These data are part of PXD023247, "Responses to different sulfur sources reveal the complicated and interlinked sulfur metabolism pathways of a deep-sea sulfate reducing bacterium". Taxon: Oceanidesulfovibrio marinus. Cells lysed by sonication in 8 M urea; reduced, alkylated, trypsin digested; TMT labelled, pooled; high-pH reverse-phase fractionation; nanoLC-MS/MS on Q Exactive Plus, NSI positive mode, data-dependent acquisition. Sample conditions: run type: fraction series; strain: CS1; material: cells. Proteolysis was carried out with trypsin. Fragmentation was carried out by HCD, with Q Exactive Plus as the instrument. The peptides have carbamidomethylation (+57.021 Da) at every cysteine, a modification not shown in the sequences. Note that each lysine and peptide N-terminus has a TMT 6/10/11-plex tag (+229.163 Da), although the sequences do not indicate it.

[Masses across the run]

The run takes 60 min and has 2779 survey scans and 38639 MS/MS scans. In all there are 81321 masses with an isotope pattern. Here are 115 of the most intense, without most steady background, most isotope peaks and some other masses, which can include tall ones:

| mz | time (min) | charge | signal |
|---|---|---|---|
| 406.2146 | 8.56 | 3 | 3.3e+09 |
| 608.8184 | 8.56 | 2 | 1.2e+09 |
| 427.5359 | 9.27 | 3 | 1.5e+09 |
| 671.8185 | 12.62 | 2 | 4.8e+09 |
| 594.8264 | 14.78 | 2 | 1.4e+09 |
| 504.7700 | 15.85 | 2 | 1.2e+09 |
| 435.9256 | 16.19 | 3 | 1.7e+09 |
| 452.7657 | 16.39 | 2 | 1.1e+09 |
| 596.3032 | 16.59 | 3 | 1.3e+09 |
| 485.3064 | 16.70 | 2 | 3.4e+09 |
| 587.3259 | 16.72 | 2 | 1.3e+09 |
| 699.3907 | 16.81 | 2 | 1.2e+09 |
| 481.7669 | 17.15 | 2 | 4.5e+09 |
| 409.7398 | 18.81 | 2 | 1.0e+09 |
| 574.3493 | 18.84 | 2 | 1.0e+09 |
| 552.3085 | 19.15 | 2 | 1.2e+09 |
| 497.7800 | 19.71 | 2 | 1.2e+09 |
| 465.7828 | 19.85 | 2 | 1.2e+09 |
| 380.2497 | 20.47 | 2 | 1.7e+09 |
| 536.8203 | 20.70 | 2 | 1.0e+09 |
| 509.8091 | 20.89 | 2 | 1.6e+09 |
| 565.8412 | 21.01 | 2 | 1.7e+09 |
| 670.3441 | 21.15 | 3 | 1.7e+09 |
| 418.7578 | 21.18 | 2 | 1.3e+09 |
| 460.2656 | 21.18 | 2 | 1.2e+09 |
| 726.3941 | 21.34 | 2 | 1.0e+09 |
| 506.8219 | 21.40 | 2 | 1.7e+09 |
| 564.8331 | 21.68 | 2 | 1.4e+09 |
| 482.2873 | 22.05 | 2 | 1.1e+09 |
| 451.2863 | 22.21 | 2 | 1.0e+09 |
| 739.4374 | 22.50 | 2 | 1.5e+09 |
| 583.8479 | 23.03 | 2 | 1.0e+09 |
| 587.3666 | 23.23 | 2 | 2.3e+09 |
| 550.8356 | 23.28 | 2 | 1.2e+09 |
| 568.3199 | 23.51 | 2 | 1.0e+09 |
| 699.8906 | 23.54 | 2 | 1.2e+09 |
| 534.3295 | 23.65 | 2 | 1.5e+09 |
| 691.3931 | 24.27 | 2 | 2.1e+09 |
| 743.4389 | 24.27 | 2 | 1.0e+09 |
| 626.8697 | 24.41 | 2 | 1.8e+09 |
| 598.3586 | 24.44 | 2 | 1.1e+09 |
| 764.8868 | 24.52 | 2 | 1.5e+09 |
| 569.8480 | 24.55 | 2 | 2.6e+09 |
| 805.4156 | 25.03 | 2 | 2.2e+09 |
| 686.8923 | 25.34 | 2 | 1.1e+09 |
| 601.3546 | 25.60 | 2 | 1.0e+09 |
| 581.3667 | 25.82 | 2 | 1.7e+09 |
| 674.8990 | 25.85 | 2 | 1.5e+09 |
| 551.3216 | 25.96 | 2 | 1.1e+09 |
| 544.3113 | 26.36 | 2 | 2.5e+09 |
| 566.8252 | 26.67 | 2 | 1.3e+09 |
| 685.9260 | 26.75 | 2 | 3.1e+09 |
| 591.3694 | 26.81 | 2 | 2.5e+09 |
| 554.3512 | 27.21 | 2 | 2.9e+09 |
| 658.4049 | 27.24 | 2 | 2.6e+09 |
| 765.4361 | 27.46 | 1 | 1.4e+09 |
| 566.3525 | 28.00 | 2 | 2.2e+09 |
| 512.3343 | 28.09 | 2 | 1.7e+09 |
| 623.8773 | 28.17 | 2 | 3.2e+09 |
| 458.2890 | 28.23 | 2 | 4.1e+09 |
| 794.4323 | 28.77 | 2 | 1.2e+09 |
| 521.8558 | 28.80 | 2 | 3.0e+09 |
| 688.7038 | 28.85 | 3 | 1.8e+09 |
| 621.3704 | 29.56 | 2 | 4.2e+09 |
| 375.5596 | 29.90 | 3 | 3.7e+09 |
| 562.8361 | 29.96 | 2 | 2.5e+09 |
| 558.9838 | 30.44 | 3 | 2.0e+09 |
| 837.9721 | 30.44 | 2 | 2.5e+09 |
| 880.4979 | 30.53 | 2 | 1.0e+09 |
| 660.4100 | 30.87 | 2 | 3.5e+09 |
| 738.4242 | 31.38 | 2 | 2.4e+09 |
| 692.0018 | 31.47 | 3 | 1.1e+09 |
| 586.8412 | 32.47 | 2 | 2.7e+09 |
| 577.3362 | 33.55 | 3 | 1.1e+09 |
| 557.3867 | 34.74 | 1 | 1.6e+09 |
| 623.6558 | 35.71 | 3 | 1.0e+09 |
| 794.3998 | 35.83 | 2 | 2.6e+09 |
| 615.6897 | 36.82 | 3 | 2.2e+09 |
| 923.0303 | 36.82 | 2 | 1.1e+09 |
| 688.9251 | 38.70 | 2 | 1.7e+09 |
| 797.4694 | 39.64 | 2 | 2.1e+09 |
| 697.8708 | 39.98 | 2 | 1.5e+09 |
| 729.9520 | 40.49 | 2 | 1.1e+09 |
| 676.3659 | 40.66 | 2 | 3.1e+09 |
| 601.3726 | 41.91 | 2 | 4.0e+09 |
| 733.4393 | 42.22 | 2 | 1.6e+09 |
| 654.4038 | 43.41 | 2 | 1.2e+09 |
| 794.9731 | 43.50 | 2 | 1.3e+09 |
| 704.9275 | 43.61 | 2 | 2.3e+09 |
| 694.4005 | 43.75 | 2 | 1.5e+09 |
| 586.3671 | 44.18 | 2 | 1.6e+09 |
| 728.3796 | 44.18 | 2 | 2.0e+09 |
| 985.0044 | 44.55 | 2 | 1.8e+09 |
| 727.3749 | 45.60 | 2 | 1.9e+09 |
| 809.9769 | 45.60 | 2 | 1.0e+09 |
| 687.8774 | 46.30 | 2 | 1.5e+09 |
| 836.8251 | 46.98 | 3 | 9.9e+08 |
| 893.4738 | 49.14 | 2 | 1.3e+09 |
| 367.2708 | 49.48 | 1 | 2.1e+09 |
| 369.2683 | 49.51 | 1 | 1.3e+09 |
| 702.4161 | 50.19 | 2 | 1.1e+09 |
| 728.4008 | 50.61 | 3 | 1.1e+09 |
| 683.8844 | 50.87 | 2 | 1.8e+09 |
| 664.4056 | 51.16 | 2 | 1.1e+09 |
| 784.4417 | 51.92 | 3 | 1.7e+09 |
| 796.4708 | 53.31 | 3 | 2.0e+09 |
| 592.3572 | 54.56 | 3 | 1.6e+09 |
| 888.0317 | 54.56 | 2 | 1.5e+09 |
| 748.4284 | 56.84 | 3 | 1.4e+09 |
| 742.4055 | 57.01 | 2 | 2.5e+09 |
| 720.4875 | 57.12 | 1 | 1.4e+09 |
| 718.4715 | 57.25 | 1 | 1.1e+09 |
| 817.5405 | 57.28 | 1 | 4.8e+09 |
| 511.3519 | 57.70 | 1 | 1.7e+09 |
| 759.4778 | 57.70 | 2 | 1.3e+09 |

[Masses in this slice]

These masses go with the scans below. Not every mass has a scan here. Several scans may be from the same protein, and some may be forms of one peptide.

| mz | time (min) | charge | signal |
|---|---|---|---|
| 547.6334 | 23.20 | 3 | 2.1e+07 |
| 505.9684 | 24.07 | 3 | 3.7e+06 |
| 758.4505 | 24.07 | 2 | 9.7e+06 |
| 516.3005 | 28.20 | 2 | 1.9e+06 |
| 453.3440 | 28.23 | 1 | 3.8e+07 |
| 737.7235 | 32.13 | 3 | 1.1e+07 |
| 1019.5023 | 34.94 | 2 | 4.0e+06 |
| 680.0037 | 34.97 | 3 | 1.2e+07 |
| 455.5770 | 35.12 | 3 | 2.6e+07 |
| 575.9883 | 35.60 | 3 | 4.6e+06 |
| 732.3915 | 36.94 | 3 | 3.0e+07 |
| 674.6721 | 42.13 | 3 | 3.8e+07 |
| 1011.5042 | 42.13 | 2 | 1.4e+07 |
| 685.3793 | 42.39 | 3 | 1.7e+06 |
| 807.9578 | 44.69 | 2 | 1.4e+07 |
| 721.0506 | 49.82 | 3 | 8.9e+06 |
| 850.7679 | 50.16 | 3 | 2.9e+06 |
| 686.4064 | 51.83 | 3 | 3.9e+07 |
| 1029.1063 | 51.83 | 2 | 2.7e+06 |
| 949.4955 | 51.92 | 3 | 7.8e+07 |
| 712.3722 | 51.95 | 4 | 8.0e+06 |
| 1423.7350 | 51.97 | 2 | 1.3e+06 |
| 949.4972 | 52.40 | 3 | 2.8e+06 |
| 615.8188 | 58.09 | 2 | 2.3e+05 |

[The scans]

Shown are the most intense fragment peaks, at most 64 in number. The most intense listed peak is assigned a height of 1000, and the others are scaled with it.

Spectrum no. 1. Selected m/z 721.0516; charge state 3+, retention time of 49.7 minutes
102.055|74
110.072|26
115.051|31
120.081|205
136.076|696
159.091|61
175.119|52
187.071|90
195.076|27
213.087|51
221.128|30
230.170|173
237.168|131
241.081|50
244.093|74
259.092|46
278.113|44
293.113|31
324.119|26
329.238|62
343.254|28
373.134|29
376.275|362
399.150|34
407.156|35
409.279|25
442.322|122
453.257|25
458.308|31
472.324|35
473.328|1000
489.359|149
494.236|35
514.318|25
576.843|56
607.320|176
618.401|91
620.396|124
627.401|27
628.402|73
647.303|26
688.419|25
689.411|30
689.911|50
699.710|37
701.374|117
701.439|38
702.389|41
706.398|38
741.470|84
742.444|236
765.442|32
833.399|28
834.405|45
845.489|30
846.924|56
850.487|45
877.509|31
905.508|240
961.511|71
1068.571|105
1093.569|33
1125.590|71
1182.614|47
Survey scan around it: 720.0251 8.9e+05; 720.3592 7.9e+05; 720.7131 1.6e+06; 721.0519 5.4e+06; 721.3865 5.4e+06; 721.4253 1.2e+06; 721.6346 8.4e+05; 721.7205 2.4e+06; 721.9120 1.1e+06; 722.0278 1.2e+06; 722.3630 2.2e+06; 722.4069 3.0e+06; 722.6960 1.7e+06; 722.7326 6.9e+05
Assignments: 376.28 is y1 +K; 473.33 is y2 +P; 237.17 is y2²⁺; 620.40 is y3 +F; 850.49 is y5 +ET; 1093.57 is y8 +GGE; 329.24 is b1 +V; 442.32 is b2 +I; 628.40 is b3 +W; 742.44 is b4 +N; 905.51 is b5 +Y; 1068.57 is b6 +Y; 1125.59 is b7 +G; 1182.61 is b8 +G; 961.51 is y6-H2O; 877.51 is a5; 115.05 is GG internal; 187.07 is GE internal; 241.08 is EE-H2O internal; 244.09 is GGE internal; 259.09 is EE internal; 278.11 is NY internal; 373.13 is GGEE internal; 407.16 is YGGE internal; 102.06 is Imm-E; 120.08 is Imm-F; 136.08 is Imm-Y; 159.09 is Imm-W; 230.17 is whole tag
Peptide call: VIWNYYGGEETFPK
Conf.: 99%
Also possible: -

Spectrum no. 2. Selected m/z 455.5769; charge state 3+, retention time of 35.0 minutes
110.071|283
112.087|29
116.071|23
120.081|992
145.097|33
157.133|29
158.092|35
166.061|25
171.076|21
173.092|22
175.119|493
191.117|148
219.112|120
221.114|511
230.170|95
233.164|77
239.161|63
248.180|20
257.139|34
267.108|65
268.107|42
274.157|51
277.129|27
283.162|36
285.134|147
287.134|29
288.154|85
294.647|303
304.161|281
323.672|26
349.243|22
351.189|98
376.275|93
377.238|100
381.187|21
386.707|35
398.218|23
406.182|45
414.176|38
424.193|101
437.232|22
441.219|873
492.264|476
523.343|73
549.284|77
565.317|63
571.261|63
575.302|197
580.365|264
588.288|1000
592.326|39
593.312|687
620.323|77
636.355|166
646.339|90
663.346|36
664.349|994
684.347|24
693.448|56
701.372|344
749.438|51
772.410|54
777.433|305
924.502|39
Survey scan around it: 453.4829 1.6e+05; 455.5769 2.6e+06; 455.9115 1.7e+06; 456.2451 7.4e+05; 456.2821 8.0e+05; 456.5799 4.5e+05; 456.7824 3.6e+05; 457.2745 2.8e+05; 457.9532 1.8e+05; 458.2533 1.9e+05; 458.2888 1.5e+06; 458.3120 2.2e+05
Assignments: 175.12 is y1 +R; 304.16 is y2 +E; 441.22 is y3 +H; 221.11 is y3²⁺; 588.29 is y4 +F; 294.65 is y4²⁺; 701.37 is y5 +L; 351.19 is y5²⁺; 772.41 is y6 +A; 386.71 is y6²⁺; 437.23 is y7²⁺ +T; 377.24 is b1 +F; 492.26 is b2 +D; 593.31 is b3 +T; 664.35 is b4 +A; 777.43 is b5 +L; 924.50 is b6 +F; 158.09 is y1-NH3; 287.13 is y2-NH3; 424.19 is y3-NH3; 571.26 is y4-NH3; 684.35 is y5-NH3; 575.30 is b3-H2O; 646.34 is b4-H2O; 349.24 is a1; 565.32 is a3; 636.36 is a4; 749.44 is a5; 145.10 is TA-CO internal; 173.09 is TA internal; 257.14 is FH-CO internal; 267.11 is HE internal; 285.13 is FH internal; 398.22 is LFH internal; 414.18 is FHE internal; 110.07 is Imm-H; 112.09 is Imm-R-NH3; 120.08 is Imm-F; 230.17 is whole tag
Peptide call: FDTALFHER
Conf.: 99%
Also possible: -

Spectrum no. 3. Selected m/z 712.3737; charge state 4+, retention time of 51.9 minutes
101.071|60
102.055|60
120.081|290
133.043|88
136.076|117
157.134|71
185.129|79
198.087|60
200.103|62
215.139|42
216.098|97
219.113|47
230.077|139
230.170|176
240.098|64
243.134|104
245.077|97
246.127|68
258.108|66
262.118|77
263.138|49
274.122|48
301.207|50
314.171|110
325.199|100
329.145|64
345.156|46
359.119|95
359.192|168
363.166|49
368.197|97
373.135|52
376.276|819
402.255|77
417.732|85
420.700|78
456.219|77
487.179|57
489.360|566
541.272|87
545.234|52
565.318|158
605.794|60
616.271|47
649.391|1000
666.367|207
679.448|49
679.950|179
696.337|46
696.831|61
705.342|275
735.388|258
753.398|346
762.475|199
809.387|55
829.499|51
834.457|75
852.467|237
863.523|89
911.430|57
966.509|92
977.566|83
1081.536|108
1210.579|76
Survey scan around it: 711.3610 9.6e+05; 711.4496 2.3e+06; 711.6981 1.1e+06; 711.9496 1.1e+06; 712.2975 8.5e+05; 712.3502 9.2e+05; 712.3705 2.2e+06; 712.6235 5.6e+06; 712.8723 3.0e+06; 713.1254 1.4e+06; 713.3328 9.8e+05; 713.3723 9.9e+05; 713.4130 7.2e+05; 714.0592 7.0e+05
Assignments: 376.28 is y1 +K; 489.36 is y2 +L; 649.39 is y3 +C; 325.20 is y3²⁺; 762.48 is y4 +L; 863.52 is y5 +T; 977.57 is y6 +N; 301.21 is b1 +A; 402.26 is b2 +T; 565.32 is b3 +Y; 666.37 is b4 +T; 753.40 is b5 +S; 852.47 is b6 +V; 966.51 is b7 +N; 1081.54 is b8 +D; 1210.58 is b9 +E; 735.39 is b5-H2O; 834.46 is b6-H2O; 157.13 is AI-CO internal; 185.13 is AI internal; 198.09 is NT-H2O internal; 200.10 is QA internal; 215.14 is TL internal; 216.10 is NT internal; 219.11 is AF internal; 230.08 is ND internal; 240.10 is EQ-H2O internal; 243.13 is IE internal; 245.08 is DE internal; 246.13 is LC-CO internal; 258.11 is EQ internal; 262.12 is FN internal; 274.12 is LC internal; 314.17 is AIE internal; 329.15 is VND internal; 345.16 is FNT-H2O internal; 359.12 is NDE internal; 363.17 is FNT internal; 373.14 is DEQ internal; 487.18 is NDEQ internal; 101.07 is Imm-Q; 102.06 is Imm-E; 120.08 is Imm-F; 133.04 is Imm-C(cam); 136.08 is Imm-Y; 230.17 is whole tag
Peptide call: ATYTSVNDEQAIEAFNTLCLK
Conf.: 99%
Also possible: -

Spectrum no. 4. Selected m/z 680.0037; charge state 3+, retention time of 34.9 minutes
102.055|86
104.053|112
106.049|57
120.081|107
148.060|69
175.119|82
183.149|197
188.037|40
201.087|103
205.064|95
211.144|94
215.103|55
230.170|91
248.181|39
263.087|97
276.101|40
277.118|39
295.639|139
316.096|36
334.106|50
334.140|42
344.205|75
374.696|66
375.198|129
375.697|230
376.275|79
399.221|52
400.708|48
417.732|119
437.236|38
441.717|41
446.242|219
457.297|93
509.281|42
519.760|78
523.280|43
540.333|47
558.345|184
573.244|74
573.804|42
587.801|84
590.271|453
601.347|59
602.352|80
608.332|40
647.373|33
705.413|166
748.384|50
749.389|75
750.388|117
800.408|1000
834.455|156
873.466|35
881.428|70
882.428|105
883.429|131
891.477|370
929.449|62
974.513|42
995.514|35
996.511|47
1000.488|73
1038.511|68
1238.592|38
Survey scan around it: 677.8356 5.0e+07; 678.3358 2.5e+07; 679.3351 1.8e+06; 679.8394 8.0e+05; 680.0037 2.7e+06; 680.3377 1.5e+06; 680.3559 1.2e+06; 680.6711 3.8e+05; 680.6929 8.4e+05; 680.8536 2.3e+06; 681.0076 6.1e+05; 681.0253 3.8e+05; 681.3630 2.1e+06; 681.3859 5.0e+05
Assignments: 175.12 is y1 +R; 590.27 is y5; 295.64 is y5²⁺; 800.41 is y7 +PL; 400.71 is y7²⁺; 929.45 is y8 +E; 1000.49 is y9 +A; 457.30 is b2 +NI; 558.35 is b3 +T; 705.41 is b4 +F; 834.46 is b5 +E; 891.48 is b6 +G; 1038.51 is b7 +M(+15.99); 1238.59 is b9 +AE; 573.24 is y5-NH3; 540.33 is b3-H2O; 873.47 is b6-H2O; 974.51 is b7-CH4SO; 183.15 is PL-CO internal; 201.09 is AE internal; 205.06 is GM(+15.99) internal; 211.14 is PL internal; 276.10 is GM(+15.99)A internal; 277.12 is FE internal; 316.10 is EGM(+15.99)-H2O internal; 334.11 is EGM(+15.99) internal; 334.14 is FEG internal; 437.24 is EPLP internal; 102.06 is Imm-E; 104.05 is Imm-M; 120.08 is Imm-F; 230.17 is whole tag
Peptide call: NITFEGM(+15.99)AEPLPSCAR
Conf.: 99%
Also possible: -

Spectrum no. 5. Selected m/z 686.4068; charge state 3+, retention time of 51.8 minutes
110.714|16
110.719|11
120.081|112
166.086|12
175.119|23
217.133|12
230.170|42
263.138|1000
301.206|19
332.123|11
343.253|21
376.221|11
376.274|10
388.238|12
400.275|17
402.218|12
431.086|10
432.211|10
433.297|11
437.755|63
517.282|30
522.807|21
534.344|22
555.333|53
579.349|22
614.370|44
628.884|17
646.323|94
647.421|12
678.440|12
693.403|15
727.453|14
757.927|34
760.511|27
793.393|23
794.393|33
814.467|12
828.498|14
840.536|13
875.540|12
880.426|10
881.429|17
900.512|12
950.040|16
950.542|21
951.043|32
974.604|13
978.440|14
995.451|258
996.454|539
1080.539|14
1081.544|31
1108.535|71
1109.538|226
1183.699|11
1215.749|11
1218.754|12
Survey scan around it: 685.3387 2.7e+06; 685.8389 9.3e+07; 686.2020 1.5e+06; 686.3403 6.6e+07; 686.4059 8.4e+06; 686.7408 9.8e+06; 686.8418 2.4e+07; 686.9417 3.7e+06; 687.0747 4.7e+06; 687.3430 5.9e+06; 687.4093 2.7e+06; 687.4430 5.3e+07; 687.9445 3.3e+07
Assignments: 175.12 is y1 +R; 900.51 is y8; 1183.70 is y11 +LGI; 828.50 is y13²⁺ +KD; 402.22 is b2 +GD; 437.76 is b4²⁺ +KD; 522.81 is b6²⁺ +LG; 579.35 is b7²⁺ +I; 628.88 is b8²⁺ +V; 693.40 is b9²⁺ +E; 757.93 is b10²⁺ +E; 814.47 is b11²⁺ +I; 230.17 is whole tag
Peptide call: GDKDLGIVEEIIAAR
Conf.: 90%
Also possible: -

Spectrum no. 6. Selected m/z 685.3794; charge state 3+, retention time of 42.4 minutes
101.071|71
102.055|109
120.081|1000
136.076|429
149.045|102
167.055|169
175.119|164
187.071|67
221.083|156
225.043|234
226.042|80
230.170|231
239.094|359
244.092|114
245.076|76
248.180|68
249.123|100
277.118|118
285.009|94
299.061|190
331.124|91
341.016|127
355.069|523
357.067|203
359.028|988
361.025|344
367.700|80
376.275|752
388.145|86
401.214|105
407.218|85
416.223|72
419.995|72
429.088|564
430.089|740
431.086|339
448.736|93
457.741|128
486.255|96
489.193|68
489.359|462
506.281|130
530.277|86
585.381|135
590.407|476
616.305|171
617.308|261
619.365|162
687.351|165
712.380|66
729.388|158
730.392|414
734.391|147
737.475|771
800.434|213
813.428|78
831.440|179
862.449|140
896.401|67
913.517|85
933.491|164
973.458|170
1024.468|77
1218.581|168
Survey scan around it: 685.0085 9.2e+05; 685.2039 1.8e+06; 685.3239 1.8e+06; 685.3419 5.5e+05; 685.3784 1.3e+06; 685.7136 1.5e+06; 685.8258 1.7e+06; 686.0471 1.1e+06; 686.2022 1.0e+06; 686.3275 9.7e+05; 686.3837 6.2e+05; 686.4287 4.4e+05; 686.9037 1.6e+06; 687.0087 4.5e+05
Assignments: 376.28 is y1 +K; 489.36 is y2 +L; 590.41 is y3 +T; 737.48 is y4 +F; 530.28 is b3 +NDA; 617.31 is b4 +S; 730.39 is b5 +I; 831.44 is b6 +T; 1218.58 is b11; 712.38 is b5-H2O; 813.43 is b6-H2O; 331.12 is TGGD internal; 120.08 is Imm-F; 230.17 is whole tag
Peptide call: NDASITTGGDGVFTLK
Conf.: 99%
Also possible: -
Another precursor seems to contribute: EFIDQAFNEITDPER/3 at m/z 685.01, with 175.12 is y1; 401.21 is y3; 506.28 is b2; 619.37 is b3; 734.39 is b4; 862.45 is b5; 933.49 is b6; 973.46 is y8

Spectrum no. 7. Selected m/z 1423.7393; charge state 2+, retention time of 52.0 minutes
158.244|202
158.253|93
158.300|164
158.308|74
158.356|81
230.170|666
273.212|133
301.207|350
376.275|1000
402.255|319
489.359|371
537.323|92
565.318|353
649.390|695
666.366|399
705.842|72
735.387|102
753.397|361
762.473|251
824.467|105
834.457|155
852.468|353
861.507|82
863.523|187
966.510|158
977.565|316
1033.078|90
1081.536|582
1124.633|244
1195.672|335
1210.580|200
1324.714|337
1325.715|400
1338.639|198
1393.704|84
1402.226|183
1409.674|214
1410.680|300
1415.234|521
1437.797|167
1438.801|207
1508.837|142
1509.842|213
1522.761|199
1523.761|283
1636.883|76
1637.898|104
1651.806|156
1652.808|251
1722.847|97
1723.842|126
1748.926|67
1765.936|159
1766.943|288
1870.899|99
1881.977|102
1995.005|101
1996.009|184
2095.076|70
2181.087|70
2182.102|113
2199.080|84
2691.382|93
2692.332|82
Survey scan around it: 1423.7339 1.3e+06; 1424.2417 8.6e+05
The same neutral mass as scan 3, in a different charge state and at about the same time. The peaks in common include scan 3's b8, b9, y1, y2, y3, y4, y5 and y6.
Assignments: 376.28 is y1 +K; 489.36 is y2 +L; 649.39 is y3 +C; 762.47 is y4 +L; 863.52 is y5 +T; 977.57 is y6 +N; 1124.63 is y7 +F; 1195.67 is y8 +A; 1324.71 is y9 +E; 1437.80 is y10 +I; 1508.84 is y11 +A; 1636.88 is y12 +Q; 1765.94 is y13 +E; 1995.01 is y15 +ND; 2181.09 is y17 +SV; 301.21 is b1 +A; 402.26 is b2 +T; 565.32 is b3 +Y; 666.37 is b4 +T; 753.40 is b5 +S; 852.47 is b6 +V; 966.51 is b7 +N; 1081.54 is b8 +D; 1210.58 is b9 +E; 1338.64 is b10 +Q; 1409.67 is b11 +A; 1522.76 is b12 +I; 1651.81 is b13 +E; 1722.85 is b14 +A; 735.39 is b5-H2O; 834.46 is b6-H2O; 273.21 is a1; 537.32 is a3; 824.47 is a6; 1415.23 is precursor-NH3²⁺; 230.17 is whole tag; 1325.72 is y9+i; 1410.68 is b11+i; 1438.80 is y10+i; 1509.84 is y11+i; 1523.76 is b12+i; 1637.90 is y12+i; 1652.81 is b13+i; 1723.84 is b14+i; 1766.94 is y13+i; 1996.01 is y15+i; 2182.10 is y17+i
Peptide call: ATYTSVNDEQAIEAFNTLCLK
Conf.: 99%
Also possible: -

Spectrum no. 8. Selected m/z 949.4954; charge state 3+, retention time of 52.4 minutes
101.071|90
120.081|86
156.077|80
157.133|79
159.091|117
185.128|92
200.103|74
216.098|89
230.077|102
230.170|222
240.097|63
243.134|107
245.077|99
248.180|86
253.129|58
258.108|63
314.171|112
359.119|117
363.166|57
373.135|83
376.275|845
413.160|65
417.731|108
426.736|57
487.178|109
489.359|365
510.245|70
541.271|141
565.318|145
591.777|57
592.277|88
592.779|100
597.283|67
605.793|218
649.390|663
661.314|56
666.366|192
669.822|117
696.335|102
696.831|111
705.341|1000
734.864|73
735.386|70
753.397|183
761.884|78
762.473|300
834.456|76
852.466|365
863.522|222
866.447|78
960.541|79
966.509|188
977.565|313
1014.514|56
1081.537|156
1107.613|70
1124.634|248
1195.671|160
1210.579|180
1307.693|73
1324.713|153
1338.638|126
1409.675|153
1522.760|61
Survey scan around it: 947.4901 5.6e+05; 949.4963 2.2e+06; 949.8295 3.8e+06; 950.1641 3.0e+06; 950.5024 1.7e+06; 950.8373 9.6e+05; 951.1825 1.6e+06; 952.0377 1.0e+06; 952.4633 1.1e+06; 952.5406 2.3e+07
Same neutral mass as scan 7, in a different charge state and at about the same time. The peaks in common include that scan's y2, y3, y4, y5, y6, y7, y8 and y9.
Assignments: 376.28 is y1 +K; 489.36 is y2 +L; 649.39 is y3 +C; 762.47 is y4 +L; 863.52 is y5 +T; 977.57 is y6 +N; 1124.63 is y7 +F; 1195.67 is y8 +A; 1324.71 is y9 +E; 565.32 is b3 +ATY; 666.37 is b4 +T; 753.40 is b5 +S; 852.47 is b6 +V; 966.51 is b7 +N; 1081.54 is b8 +D; 1210.58 is b9 +E; 1338.64 is b10 +Q; 1409.68 is b11 +A; 1522.76 is b12 +I; 960.54 is y6-NH3; 1107.61 is y7-NH3; 1307.69 is y9-NH3; 735.39 is b5-H2O; 834.46 is b6-H2O; 157.13 is AI-CO internal; 185.13 is AI internal; 200.10 is QA internal; 216.10 is NT internal; 230.08 is ND internal; 240.10 is EQ-H2O internal; 243.13 is IE internal; 245.08 is DE internal; 258.11 is EQ internal; 314.17 is AIE internal; 359.12 is NDE internal; 363.17 is FNT internal; 373.14 is DEQ internal; 487.18 is NDEQ internal; 101.07 is Imm-Q; 120.08 is Imm-F; 230.17 is whole tag
Peptide call: ATYTSVNDEQAIEAFNTLCLK
Conf.: 99%
Also possible: -

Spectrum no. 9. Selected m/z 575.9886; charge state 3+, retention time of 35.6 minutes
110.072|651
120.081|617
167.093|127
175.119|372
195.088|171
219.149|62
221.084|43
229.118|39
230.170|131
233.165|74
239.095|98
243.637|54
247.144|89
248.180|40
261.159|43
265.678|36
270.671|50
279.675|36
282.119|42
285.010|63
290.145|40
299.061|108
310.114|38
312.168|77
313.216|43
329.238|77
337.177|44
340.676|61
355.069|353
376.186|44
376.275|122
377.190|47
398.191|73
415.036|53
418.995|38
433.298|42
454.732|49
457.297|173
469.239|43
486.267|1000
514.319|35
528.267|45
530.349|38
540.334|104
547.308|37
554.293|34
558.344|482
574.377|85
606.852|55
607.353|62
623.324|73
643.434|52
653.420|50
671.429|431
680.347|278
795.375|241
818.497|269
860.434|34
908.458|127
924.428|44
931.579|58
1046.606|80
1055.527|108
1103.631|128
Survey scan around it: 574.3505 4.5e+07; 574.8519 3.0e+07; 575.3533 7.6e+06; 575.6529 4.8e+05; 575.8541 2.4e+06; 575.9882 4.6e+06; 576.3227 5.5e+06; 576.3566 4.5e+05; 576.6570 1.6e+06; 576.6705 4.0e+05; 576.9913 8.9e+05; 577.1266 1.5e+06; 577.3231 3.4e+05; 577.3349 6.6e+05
Assignments: 175.12 is y1 +R; 290.15 is y2 +D; 486.27 is y4 +PV; 243.64 is y4²⁺; 623.32 is y5 +H; 312.17 is y5²⁺; 680.35 is y6 +G; 340.68 is y6²⁺; 795.38 is y7 +D; 398.19 is y7²⁺; 908.46 is y8 +L; 454.73 is y8²⁺; 1055.53 is y9 +F; 528.27 is y9²⁺; 329.24 is b1 +V; 457.30 is b2 +Q; 558.34 is b3 +T; 671.43 is b4 +I; 818.50 is b5 +F; 931.58 is b6 +L; 1046.61 is b7 +D; 1103.63 is b8 +G; 469.24 is y4-NH3; 540.33 is b3-H2O; 653.42 is b4-H2O; 530.35 is a3; 643.43 is a4; 167.09 is GH-CO internal; 195.09 is GH internal; 229.12 is LD internal; 233.17 is IF-CO internal; 261.16 is IF internal; 310.11 is DGH internal; 376.19 is FLD internal; 110.07 is Imm-H; 120.08 is Imm-F; 230.17 is whole tag
Peptide call: VQTIFLDGHPVDR
Conf.: 99%
Also possible: -

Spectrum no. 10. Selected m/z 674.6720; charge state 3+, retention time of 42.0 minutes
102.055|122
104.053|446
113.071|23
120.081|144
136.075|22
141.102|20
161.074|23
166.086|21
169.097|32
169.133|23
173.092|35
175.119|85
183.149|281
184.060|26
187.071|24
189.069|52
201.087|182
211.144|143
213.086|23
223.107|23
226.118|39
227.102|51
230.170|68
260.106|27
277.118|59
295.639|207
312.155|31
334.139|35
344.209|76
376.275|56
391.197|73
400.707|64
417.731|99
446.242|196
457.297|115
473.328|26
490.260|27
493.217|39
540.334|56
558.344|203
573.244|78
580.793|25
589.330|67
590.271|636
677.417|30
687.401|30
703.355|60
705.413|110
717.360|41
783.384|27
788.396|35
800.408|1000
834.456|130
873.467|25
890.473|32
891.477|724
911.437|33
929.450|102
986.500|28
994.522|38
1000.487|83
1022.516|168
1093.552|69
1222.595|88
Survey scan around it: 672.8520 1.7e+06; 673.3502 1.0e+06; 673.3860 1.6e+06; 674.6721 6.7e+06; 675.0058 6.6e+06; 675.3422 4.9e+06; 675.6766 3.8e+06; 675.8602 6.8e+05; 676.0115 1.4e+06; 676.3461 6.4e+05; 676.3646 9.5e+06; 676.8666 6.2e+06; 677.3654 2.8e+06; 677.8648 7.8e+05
Relative to scan 4, this peptide measures about 16.00 Da lighter. The peaks in common include that scan's b6, y1, y5, y5²⁺, y7, y7²⁺, y8 and y9. Shifted by that mass: that scan's b7 to 1022.52, b9 to 1222.60.
Assignments: 175.12 is y1 +R; 493.22 is y4 +SCA; 590.27 is y5 +P; 295.64 is y5²⁺; 703.36 is y6 +L; 800.41 is y7 +P; 400.71 is y7²⁺; 929.45 is y8 +E; 1000.49 is y9 +A; 344.21 is b1 +N; 457.30 is b2 +I; 558.34 is b3 +T; 705.41 is b4 +F; 834.46 is b5 +E; 891.48 is b6 +G; 1022.52 is b7 +M; 1093.55 is b8 +A; 1222.60 is b9 +E; 573.24 is y5-NH3; 783.38 is y7-NH3; 911.44 is y8-H2O; 540.33 is b3-H2O; 687.40 is b4-H2O; 873.47 is b6-H2O; 677.42 is a4; 994.52 is a7; 161.07 is GM-CO internal; 173.09 is AE-CO internal; 183.15 is PL-CO internal; 187.07 is EG internal; 189.07 is GM internal; 201.09 is AE internal; 211.14 is PL internal; 227.10 is EP internal; 260.11 is GMA internal; 277.12 is FE internal; 334.14 is FEG internal; 102.06 is Imm-E; 104.05 is Imm-M; 120.08 is Imm-F; 230.17 is whole tag
Peptide call: NITFEGMAEPLPSCAR
Conf.: 99%
Also possible: -

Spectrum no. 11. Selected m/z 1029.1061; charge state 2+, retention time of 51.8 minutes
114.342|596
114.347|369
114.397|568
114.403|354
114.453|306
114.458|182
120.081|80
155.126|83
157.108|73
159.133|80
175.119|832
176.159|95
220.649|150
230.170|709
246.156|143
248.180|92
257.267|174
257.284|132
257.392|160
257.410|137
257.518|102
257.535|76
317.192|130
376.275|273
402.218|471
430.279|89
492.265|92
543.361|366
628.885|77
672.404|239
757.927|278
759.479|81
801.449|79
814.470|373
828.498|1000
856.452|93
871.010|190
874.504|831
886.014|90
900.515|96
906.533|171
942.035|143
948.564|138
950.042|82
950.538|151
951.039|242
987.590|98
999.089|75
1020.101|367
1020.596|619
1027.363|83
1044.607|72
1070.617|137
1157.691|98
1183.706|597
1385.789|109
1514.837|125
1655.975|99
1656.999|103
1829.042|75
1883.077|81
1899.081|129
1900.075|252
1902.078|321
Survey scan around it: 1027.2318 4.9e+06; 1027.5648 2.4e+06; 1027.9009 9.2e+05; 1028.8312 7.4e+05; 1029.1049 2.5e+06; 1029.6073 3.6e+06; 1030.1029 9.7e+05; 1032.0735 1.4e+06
The same neutral mass as scan 5, in a different charge state and at about the same time. Recurring here: that scan's b2, b8²⁺, b10²⁺, b11²⁺, y1, y8, y11 and y13²⁺.
Assignments: 175.12 is y1 +R; 246.16 is y2 +A; 317.19 is y3 +A; 430.28 is y4 +I; 543.36 is y5 +I; 672.40 is y6 +E; 801.45 is y7 +E; 900.52 is y8 +V; 1070.62 is y10 +GI; 1183.71 is y11 +L; 1655.98 is y13 +KD; 828.50 is y13²⁺; 886.01 is y14²⁺ +D; 402.22 is b2 +GD; 759.48 is b3 +K; 874.50 is b4 +D; 987.59 is b5 +L; 1044.61 is b6 +G; 1157.69 is b7 +I; 628.89 is b8²⁺ +V; 1385.79 is b9 +E; 1514.84 is b10 +E; 757.93 is b10²⁺; 814.47 is b11²⁺ +I; 871.01 is b12²⁺ +I; 906.53 is b13²⁺ +A; 1883.08 is b14 +A; 942.04 is b14²⁺; 157.11 is y1-H2O; 1020.10 is precursor-H2O²⁺; 1020.60 is precursor-NH3²⁺; 230.17 is whole tag
Peptide call: GDKDLGIVEEIIAAR
Conf.: 99%
Also possible: -

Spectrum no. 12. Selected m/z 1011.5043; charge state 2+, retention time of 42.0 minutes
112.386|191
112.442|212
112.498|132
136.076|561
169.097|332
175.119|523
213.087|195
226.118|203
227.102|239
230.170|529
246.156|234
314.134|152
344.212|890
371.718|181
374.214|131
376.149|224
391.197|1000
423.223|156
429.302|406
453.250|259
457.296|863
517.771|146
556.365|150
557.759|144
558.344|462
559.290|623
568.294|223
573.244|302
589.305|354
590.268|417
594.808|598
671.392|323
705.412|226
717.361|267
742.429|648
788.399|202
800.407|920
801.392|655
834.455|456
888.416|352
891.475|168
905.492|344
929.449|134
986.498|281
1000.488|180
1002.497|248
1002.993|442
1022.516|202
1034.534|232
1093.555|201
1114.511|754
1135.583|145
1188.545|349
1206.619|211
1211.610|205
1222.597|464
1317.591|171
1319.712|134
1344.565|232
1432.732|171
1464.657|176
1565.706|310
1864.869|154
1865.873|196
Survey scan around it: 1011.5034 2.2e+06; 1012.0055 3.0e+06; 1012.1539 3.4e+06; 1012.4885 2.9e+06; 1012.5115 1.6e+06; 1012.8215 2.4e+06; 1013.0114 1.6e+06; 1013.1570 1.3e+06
Same neutral mass as scan 10, at another charge and at about the same time. Shared peaks include scan 10's b7, b8, b9, y1, y5, y7, y8 and y9.
Assignments: 175.12 is y1 +R; 246.16 is y2 +A; 590.27 is y5 +PSC; 800.41 is y7 +PL; 929.45 is y8 +E; 1000.49 is y9 +A; 1188.55 is y11 +GM; 1317.59 is y12 +E; 1464.66 is y13 +F; 1565.71 is y14 +T; 344.21 is b1 +N; 457.30 is b2 +I; 558.34 is b3 +T; 705.41 is b4 +F; 834.46 is b5 +E; 891.48 is b6 +G; 1022.52 is b7 +M; 1093.56 is b8 +A; 1222.60 is b9 +E; 1432.73 is b11 +PL; 573.24 is y5-NH3; 557.76 is y10-NH3²⁺; 429.30 is a2; 1002.50 is precursor-H2O²⁺; 1002.99 is precursor-NH3²⁺; 227.10 is EP internal; 230.17 is whole tag
Peptide call: NITFEGMAEPLPSCAR
Conf.: 99%
Also possible: -
Another precursor seems to contribute: AGVVDAYETALSGNIDDPESPDSQQAR/3 at m/z 1012.15, with 374.21 is y3; 556.37 is b4; 589.31 is y5; 671.39 is b5; 742.43 is b6; 888.42 is y8; 905.49 is b7; 1034.53 is b8; 1114.51 is y10; 1135.58 is b9; 1206.62 is b10; 1344.57 is y12

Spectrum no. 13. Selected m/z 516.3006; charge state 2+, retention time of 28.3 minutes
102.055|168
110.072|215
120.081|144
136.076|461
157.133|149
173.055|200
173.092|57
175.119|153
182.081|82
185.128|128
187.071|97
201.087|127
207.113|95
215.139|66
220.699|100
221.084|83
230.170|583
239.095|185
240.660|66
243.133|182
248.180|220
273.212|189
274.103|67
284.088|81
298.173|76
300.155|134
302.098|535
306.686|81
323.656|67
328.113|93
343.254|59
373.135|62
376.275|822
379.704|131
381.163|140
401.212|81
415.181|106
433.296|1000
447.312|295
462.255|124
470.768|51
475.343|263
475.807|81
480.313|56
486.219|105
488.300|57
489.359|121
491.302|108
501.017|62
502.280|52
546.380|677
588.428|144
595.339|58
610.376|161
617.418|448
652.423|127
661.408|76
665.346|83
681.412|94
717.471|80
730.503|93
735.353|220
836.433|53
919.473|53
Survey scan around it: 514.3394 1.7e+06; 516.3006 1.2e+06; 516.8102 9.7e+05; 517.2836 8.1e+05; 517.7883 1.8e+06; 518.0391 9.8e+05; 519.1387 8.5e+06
Assignments: -
Peptide call: not identified

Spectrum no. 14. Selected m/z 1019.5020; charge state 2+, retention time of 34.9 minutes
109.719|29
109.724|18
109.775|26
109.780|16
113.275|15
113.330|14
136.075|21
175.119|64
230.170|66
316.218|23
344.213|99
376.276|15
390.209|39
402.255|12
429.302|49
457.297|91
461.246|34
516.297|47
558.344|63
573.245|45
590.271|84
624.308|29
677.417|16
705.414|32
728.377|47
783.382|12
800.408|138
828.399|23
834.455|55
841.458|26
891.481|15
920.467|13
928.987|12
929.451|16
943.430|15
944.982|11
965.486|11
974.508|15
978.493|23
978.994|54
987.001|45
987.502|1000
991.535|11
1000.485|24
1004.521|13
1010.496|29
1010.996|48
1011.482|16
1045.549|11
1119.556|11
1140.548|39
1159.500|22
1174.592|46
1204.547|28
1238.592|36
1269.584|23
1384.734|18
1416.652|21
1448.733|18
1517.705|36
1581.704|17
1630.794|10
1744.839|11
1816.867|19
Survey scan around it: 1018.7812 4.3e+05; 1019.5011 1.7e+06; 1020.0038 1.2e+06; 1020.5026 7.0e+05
Same neutral mass as scan 4, in a different charge state and at about the same time. Recurring here: that scan's b5, b6, b9, y1, y5, y7, y8 and y9.
Assignments: 175.12 is y1 +R; 590.27 is y5; 800.41 is y7 +PL; 929.45 is y8 +E; 1000.49 is y9 +A; 1204.55 is y11 +GM(+15.99); 1581.70 is y14 +TFE; 344.21 is b1 +N; 457.30 is b2 +I; 558.34 is b3 +T; 705.41 is b4 +F; 834.46 is b5 +E; 891.48 is b6 +G; 1238.59 is b9 +M(+15.99)AE; 1448.73 is b11 +PL; 573.25 is y5-NH3; 783.38 is y7-NH3; 1140.55 is y11-CH4SO; 1269.58 is y12-CH4SO; 1416.65 is y13-CH4SO; 1517.71 is y14-CH4SO; 1630.79 is y15-CH4SO; 974.51 is b7-CH4SO; 1045.55 is b8-CH4SO; 1174.59 is b9-CH4SO; 1384.73 is b11-CH4SO; 316.22 is a1; 429.30 is a2; 677.42 is a4; 987.50 is precursor-CH4SO²⁺; 1010.50 is precursor-H2O²⁺; 1011.00 is precursor-NH3²⁺; 230.17 is whole tag
Peptide call: NITFEGM(+15.99)AEPLPSCAR
Conf.: 99%
Also possible: -

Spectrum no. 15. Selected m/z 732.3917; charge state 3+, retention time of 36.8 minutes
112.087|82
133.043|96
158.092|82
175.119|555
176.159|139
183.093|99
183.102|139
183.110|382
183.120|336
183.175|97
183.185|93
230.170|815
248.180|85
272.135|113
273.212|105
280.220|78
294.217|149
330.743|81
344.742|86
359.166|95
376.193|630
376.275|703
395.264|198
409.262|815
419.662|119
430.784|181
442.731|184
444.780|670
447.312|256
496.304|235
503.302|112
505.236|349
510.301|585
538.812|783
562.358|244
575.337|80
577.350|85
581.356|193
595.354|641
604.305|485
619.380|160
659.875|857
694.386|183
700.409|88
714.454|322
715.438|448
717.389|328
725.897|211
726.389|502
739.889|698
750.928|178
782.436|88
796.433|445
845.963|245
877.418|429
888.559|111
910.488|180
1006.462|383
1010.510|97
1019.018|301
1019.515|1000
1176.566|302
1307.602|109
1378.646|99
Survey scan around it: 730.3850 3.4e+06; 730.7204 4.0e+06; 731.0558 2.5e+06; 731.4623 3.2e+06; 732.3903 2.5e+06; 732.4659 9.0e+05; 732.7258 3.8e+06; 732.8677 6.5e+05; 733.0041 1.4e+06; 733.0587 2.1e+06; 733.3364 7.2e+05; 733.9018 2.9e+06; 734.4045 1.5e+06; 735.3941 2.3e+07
Assignments: 175.12 is y1 +R; 376.19 is y3 +SN; 505.24 is y4 +E; 604.31 is y5 +V; 717.39 is y6 +L; 877.42 is y7 +C; 1006.46 is y8 +E; 1176.57 is y10 +GL; 1307.60 is y11 +M; 1378.65 is y12 +A; 294.22 is b1²⁺ +K; 344.74 is b2²⁺ +T; 409.26 is b3²⁺ +E; 888.56 is b4 +A; 444.78 is b4²⁺; 510.30 is b5²⁺ +M; 538.81 is b6²⁺ +G; 595.35 is b7²⁺ +L; 659.88 is b8²⁺ +E; 739.89 is b9²⁺ +C; 796.43 is b10²⁺ +L; 845.96 is b11²⁺ +V; 910.49 is b12²⁺ +E; 158.09 is y1-NH3; 272.14 is y2-NH3; 359.17 is y3-NH3; 726.39 is precursor-H2O³⁺; 112.09 is Imm-R-NH3; 133.04 is Imm-C(cam); 230.17 is whole tag
Peptide call: KTEAMGLECLVESNR
Conf.: 99%
Also possible: -

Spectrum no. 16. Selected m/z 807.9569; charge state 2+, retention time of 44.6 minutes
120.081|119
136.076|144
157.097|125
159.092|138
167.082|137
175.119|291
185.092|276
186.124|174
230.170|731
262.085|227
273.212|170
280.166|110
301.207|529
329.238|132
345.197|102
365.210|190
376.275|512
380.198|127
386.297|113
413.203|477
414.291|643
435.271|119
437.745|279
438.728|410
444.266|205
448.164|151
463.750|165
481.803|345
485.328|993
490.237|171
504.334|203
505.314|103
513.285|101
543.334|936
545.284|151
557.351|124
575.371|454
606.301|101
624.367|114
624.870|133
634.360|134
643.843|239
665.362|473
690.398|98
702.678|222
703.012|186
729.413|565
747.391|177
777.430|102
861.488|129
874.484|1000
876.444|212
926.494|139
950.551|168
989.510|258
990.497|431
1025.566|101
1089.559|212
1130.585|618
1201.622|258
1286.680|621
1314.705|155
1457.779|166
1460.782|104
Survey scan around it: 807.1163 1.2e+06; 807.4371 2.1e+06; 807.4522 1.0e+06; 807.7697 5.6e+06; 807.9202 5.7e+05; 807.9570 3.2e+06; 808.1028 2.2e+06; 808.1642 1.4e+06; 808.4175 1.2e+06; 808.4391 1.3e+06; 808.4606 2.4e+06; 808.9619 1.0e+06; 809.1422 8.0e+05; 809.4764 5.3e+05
Assignments: -
Peptide call: unidentified

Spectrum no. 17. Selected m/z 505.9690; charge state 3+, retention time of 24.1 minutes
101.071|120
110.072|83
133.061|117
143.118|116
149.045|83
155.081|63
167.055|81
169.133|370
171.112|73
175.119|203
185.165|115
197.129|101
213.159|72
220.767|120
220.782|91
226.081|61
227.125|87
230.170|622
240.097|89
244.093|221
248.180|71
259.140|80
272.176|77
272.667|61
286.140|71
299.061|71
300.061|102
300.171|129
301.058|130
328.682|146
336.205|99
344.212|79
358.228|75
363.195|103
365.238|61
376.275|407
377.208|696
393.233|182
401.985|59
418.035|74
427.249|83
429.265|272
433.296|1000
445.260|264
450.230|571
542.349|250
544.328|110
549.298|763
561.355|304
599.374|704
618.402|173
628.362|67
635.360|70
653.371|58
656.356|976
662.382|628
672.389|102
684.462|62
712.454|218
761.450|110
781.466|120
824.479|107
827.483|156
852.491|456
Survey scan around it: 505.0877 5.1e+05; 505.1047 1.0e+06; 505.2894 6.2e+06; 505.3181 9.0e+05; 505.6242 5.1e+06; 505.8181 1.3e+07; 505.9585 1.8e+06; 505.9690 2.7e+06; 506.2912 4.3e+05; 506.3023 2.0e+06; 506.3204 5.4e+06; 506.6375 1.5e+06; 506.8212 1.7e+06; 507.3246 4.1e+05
Assignments: 376.28 is y1 +K; 433.30 is y2 +G; 561.36 is y3 +Q; 358.23 is b1 +Q; 429.27 is b2 +A; 542.35 is b3 +L; 599.37 is b4 +G; 712.45 is b5 +I; 827.48 is b6 +D; 272.67 is y3-NH3²⁺; 672.39 is y4-NH3; 684.46 is a5; 286.14 is GID internal; 101.07 is Imm-Q; 230.17 is whole tag
Peptide call: QALGIDQQGK
Conf.: 99%
Also possible: -

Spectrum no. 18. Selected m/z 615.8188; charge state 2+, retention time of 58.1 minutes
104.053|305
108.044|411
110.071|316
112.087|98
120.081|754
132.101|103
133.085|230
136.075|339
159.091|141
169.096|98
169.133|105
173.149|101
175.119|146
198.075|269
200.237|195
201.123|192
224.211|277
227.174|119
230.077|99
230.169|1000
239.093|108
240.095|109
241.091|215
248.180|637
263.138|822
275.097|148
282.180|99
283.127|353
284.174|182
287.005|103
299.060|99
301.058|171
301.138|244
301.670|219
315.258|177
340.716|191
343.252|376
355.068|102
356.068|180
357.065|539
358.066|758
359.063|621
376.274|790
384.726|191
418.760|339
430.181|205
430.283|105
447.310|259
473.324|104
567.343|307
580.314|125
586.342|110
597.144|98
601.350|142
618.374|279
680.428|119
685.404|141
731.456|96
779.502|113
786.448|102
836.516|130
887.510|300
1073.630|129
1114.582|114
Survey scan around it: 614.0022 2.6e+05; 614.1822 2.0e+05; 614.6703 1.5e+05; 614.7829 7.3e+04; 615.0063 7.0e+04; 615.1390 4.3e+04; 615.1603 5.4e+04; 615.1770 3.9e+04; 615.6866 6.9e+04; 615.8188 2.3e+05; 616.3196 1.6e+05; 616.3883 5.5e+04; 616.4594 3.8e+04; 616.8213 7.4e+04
Assignments: -
Peptide call: not identified

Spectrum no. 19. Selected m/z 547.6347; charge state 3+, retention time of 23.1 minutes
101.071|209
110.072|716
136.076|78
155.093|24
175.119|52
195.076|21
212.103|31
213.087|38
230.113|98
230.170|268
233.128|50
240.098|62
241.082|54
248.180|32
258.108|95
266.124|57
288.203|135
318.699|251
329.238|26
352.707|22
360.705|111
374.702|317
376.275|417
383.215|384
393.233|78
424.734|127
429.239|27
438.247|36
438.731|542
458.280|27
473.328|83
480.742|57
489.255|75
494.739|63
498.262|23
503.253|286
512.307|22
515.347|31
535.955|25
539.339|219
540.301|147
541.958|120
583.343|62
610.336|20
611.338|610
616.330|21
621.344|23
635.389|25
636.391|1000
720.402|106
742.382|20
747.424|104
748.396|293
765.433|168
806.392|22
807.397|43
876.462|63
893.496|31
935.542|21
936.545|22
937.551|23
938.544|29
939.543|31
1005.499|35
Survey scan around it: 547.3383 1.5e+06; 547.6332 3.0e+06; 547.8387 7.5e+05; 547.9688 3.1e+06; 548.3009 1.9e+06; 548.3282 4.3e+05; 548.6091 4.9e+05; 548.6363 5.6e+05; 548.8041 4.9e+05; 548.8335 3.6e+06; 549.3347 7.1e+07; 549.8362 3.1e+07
Assignments: 376.28 is y1 +K; 539.34 is y2 +Y; 636.39 is y3 +P; 318.70 is y3²⁺; 765.43 is y4 +E; 893.50 is y5 +Q; 393.23 is b1 +Y; 540.30 is b2 +F; 611.34 is b3 +A; 748.40 is b4 +H; 374.70 is b4²⁺; 876.46 is b5 +Q; 438.73 is b5²⁺; 1005.50 is b6 +E; 503.25 is b6²⁺; 747.42 is y4-H2O; 438.25 is y5-H2O²⁺; 494.74 is b6-NH3²⁺; 512.31 is a2; 583.34 is a3; 720.40 is a4; 541.96 is precursor-NH3³⁺; 230.11 is QE-CO internal; 240.10 is QE-H2O internal; 258.11 is QE internal; 266.12 is HQ internal; 101.07 is Imm-Q; 110.07 is Imm-H; 136.08 is Imm-Y; 230.17 is whole tag
Peptide call: YFAHQEPYK
Conf.: 99%
Also possible: -

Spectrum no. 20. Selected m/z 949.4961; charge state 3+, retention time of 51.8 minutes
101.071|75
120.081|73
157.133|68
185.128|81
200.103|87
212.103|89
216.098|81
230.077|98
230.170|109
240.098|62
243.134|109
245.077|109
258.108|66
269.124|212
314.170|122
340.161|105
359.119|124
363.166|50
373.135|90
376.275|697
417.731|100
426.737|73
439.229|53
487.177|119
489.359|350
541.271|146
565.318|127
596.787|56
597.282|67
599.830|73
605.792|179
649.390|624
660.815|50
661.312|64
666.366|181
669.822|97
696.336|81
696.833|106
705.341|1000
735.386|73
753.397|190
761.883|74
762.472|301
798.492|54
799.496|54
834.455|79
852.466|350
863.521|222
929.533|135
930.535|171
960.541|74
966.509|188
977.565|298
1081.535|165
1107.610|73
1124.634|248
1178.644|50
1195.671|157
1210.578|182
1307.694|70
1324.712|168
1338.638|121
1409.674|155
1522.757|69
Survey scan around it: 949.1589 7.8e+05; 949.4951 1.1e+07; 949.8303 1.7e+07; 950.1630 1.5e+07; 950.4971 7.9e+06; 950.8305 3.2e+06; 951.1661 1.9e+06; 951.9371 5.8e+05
The same neutral mass as scan 3, at another charge and at about the same time. Recurring here: scan 3's b8, b9, y1, y2, y3, y4, y5 and y6.
Assignments: 376.28 is y1 +K; 489.36 is y2 +L; 649.39 is y3 +C; 762.47 is y4 +L; 863.52 is y5 +T; 977.57 is y6 +N; 1124.63 is y7 +F; 1195.67 is y8 +A; 1324.71 is y9 +E; 565.32 is b3 +ATY; 666.37 is b4 +T; 753.40 is b5 +S; 852.47 is b6 +V; 966.51 is b7 +N; 1081.54 is b8 +D; 1210.58 is b9 +E; 1338.64 is b10 +Q; 1409.67 is b11 +A; 1522.76 is b12 +I; 960.54 is y6-NH3; 1107.61 is y7-NH3; 1178.64 is y8-NH3; 1307.69 is y9-NH3; 735.39 is b5-H2O; 834.46 is b6-H2O; 157.13 is AI-CO internal; 185.13 is AI internal; 200.10 is QA internal; 216.10 is NT internal; 230.08 is ND internal; 240.10 is EQ-H2O internal; 243.13 is IE internal; 245.08 is DE internal; 258.11 is EQ internal; 314.17 is AIE internal; 359.12 is NDE internal; 363.17 is FNT internal; 373.14 is DEQ internal; 487.18 is NDEQ internal; 101.07 is Imm-Q; 120.08 is Imm-F; 230.17 is whole tag
Peptide call: ATYTSVNDEQAIEAFNTLCLK
Conf.: 99%
Also possible: -

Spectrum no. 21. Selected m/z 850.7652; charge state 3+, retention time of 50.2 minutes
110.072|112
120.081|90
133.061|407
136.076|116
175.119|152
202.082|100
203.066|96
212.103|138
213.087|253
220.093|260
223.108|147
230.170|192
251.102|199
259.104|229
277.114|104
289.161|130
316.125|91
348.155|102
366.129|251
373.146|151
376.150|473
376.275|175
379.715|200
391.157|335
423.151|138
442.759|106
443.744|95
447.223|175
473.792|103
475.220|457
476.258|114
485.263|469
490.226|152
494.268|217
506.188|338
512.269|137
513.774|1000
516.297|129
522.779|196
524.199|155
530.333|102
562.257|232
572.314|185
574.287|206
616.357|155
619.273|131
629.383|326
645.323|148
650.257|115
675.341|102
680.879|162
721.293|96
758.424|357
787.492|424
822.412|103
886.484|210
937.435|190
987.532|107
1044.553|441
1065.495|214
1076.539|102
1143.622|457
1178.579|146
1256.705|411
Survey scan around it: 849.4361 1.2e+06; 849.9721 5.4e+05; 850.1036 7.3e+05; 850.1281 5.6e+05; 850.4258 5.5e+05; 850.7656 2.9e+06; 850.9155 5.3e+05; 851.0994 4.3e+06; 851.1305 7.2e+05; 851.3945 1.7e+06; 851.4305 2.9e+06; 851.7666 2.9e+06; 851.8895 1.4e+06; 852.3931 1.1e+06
Assignments: 133.06 is y1 +N; 220.09 is y2 +S; 277.11 is y3 +G; 391.16 is y5 +GG; 490.23 is y6 +V; 650.26 is y7 +C; 721.29 is y8 +A; 516.30 is b3 +AQS; 629.38 is b4 +L; 758.42 is b5 +E; 886.48 is b6 +Q; 987.53 is b7 +T; 1044.55 is b8 +G; 1143.62 is b9 +V; 1256.71 is b10 +L; 202.08 is y2-H2O; 203.07 is y2-NH3; 259.10 is y3-H2O; 316.13 is y4-H2O; 373.15 is y5-H2O; 376.15 is PDY internal; 475.22 is PDYV internal; 574.29 is PDYVV internal; 645.32 is PDYVVA internal; 136.08 is Imm-Y; 230.17 is whole tag
Peptide call: AQSLEQTGVLPDYVVACVGGGSN
Conf.: 99%
Also possible: -

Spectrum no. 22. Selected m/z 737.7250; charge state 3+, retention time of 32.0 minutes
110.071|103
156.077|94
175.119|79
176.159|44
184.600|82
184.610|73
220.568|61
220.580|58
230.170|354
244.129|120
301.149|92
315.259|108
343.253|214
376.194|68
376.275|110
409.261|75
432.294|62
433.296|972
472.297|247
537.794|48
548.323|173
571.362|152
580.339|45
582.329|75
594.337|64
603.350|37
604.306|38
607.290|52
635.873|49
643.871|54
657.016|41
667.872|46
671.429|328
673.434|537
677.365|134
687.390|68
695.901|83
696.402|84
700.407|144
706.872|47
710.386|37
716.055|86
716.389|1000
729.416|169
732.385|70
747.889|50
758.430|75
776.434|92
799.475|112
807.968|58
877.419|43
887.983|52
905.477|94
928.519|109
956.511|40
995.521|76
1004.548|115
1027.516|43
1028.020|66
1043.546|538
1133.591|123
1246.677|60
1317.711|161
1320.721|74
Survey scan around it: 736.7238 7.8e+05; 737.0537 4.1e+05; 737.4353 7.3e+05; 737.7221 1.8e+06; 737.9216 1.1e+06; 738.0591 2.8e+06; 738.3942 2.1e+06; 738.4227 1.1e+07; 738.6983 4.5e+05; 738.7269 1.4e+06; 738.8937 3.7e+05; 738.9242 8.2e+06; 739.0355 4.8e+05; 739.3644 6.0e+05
Against scan 15, the neutral mass is about 16.00 Da heavier. Recurring here: that scan's b3²⁺, y1, y3, y5 and y7. Shifted by that mass, divided by the ion's charge: scan 15's b7²⁺ to 603.35, b8²⁺ to 667.87, b9²⁺ to 747.89.
Assignments: 175.12 is y1 +R; 376.19 is y3 +SN; 604.31 is y5 +VE; 877.42 is y7 +CL; 409.26 is b3²⁺ +KTE; 603.35 is b7²⁺; 667.87 is b8²⁺ +E; 747.89 is b9²⁺ +C; 1317.71 is b8-NH3; 716.39 is precursor-CH4SO³⁺; 230.17 is whole tag
Peptide call: KTEAM(+15.99)GLECLVESNR
Conf.: 90%
Also possible: -

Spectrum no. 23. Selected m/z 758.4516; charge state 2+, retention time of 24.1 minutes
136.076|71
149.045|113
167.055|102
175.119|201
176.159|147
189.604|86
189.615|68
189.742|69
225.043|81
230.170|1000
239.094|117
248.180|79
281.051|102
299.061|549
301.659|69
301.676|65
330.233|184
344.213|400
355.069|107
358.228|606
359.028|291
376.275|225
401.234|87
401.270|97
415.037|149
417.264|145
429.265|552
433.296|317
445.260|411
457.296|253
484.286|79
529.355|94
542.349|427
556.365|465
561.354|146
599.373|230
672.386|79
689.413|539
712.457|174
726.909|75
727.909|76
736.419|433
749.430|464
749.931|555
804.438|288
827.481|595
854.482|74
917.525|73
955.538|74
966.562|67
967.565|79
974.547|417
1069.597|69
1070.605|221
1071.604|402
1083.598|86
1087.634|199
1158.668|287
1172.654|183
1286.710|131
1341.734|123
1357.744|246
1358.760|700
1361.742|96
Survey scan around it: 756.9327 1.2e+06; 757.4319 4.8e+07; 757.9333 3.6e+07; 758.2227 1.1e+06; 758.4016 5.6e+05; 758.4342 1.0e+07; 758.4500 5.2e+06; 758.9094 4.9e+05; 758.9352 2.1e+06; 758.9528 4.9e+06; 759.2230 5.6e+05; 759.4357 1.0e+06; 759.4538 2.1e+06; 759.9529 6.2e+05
The same neutral mass as scan 17, at another charge and at about the same time. The peaks in common include scan 17's b2, b3, b4, b5, b6, y1, y2 and y3.
Assignments: 376.28 is y1 +K; 433.30 is y2 +G; 561.35 is y3 +Q; 689.41 is y4 +Q; 804.44 is y5 +D; 917.53 is y6 +I; 974.55 is y7 +G; 1087.63 is y8 +L; 1158.67 is y9 +A; 358.23 is b1 +Q; 429.27 is b2 +A; 542.35 is b3 +L; 599.37 is b4 +G; 712.46 is b5 +I; 827.48 is b6 +D; 955.54 is b7 +Q; 1083.60 is b8 +Q; 672.39 is y4-NH3; 1070.61 is y8-NH3; 330.23 is a1; 401.27 is a2; 749.93 is precursor-NH3²⁺; 230.17 is whole tag
Peptide call: QALGIDQQGK
Conf.: 99%
Also possible: -

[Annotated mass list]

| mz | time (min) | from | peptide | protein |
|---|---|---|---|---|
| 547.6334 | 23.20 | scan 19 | YFAHQEPYK | Exopolyphosphatase (A0A6P1ZKI2) |
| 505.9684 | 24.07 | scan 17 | QALGIDQQGK | PRC-barrel domain containing protein (A0ABX6NBU9) |
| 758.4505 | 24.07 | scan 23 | QALGIDQQGK | PRC-barrel domain containing protein (A0ABX6NBU9) |
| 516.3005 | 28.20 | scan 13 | not assigned | - |
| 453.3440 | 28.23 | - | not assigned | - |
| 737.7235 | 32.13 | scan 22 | KTEAM(+15.99)GLECLVESNR | PRC-barrel domain containing protein (A0ABX6NBU9) |
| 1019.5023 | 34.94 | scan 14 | NITFEGM(+15.99)AEPLPSCAR | Exopolyphosphatase (A0A6P1ZKI2) |
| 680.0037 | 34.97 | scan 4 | NITFEGM(+15.99)AEPLPSCAR | Exopolyphosphatase (A0A6P1ZKI2) |
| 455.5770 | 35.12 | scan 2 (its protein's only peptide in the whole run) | FDTALFHER | Hpt domain-containing protein (A0A6P1ZEV8) (rests on one peptide) |
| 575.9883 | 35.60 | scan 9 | VQTIFLDGHPVDR | Uncharacterized protein (A0A6P1ZDI4) |
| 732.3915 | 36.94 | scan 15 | KTEAMGLECLVESNR | PRC-barrel domain containing protein (A0ABX6NBU9) |
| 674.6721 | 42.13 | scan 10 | NITFEGMAEPLPSCAR | Exopolyphosphatase (A0A6P1ZKI2) |
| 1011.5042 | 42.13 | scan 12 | NITFEGMAEPLPSCAR | Exopolyphosphatase (A0A6P1ZKI2) |
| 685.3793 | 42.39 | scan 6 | NDASITTGGDGVFTLK | Uncharacterized protein (A0A6P1ZDI4) |
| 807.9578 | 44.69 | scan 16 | not assigned | - |
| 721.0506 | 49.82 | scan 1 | VIWNYYGGEETFPK | Exopolyphosphatase (A0A6P1ZKI2) |
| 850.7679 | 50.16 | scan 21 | AQSLEQTGVLPDYVVACVGGGSN | trpB |
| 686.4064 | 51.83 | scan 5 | GDKDLGIVEEIIAAR | trpB |
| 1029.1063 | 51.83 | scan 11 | GDKDLGIVEEIIAAR | trpB |
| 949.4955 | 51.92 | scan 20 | ATYTSVNDEQAIEAFNTLCLK | trpB |
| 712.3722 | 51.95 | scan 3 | ATYTSVNDEQAIEAFNTLCLK | trpB |
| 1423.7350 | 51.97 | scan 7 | ATYTSVNDEQAIEAFNTLCLK | trpB |
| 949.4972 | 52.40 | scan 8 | ATYTSVNDEQAIEAFNTLCLK | trpB |
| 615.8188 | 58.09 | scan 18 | not assigned | - |

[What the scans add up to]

- Scans 1, 4, 10, 12, 14 and 19: 3 peptides of Exopolyphosphatase (DQK91_06970, A0A6P1ZKI2). These scans cover residues 74-103 and 186-194 of its 306 residues.
- Scans 3, 5, 7, 8, 11, 20 and 21: 3 peptides of Tryptophan synthase beta chain (trpB, A0ABX6NHZ3). These scans cover residues 219-241, 327-347 and 384-398 of its 402 residues.
- Scans 6 and 9: 2 peptides of Uncharacterized protein (DQK91_14665, A0A6P1ZDI4). These scans cover residues 68-80 and 122-137 of its 211 residues.
- Scans 15, 17, 22 and 23: 2 peptides of PRC-barrel domain containing protein (E8L03_03620, A0ABX6NBU9). These scans cover residues 198-212 and 264-273 of its 319 residues.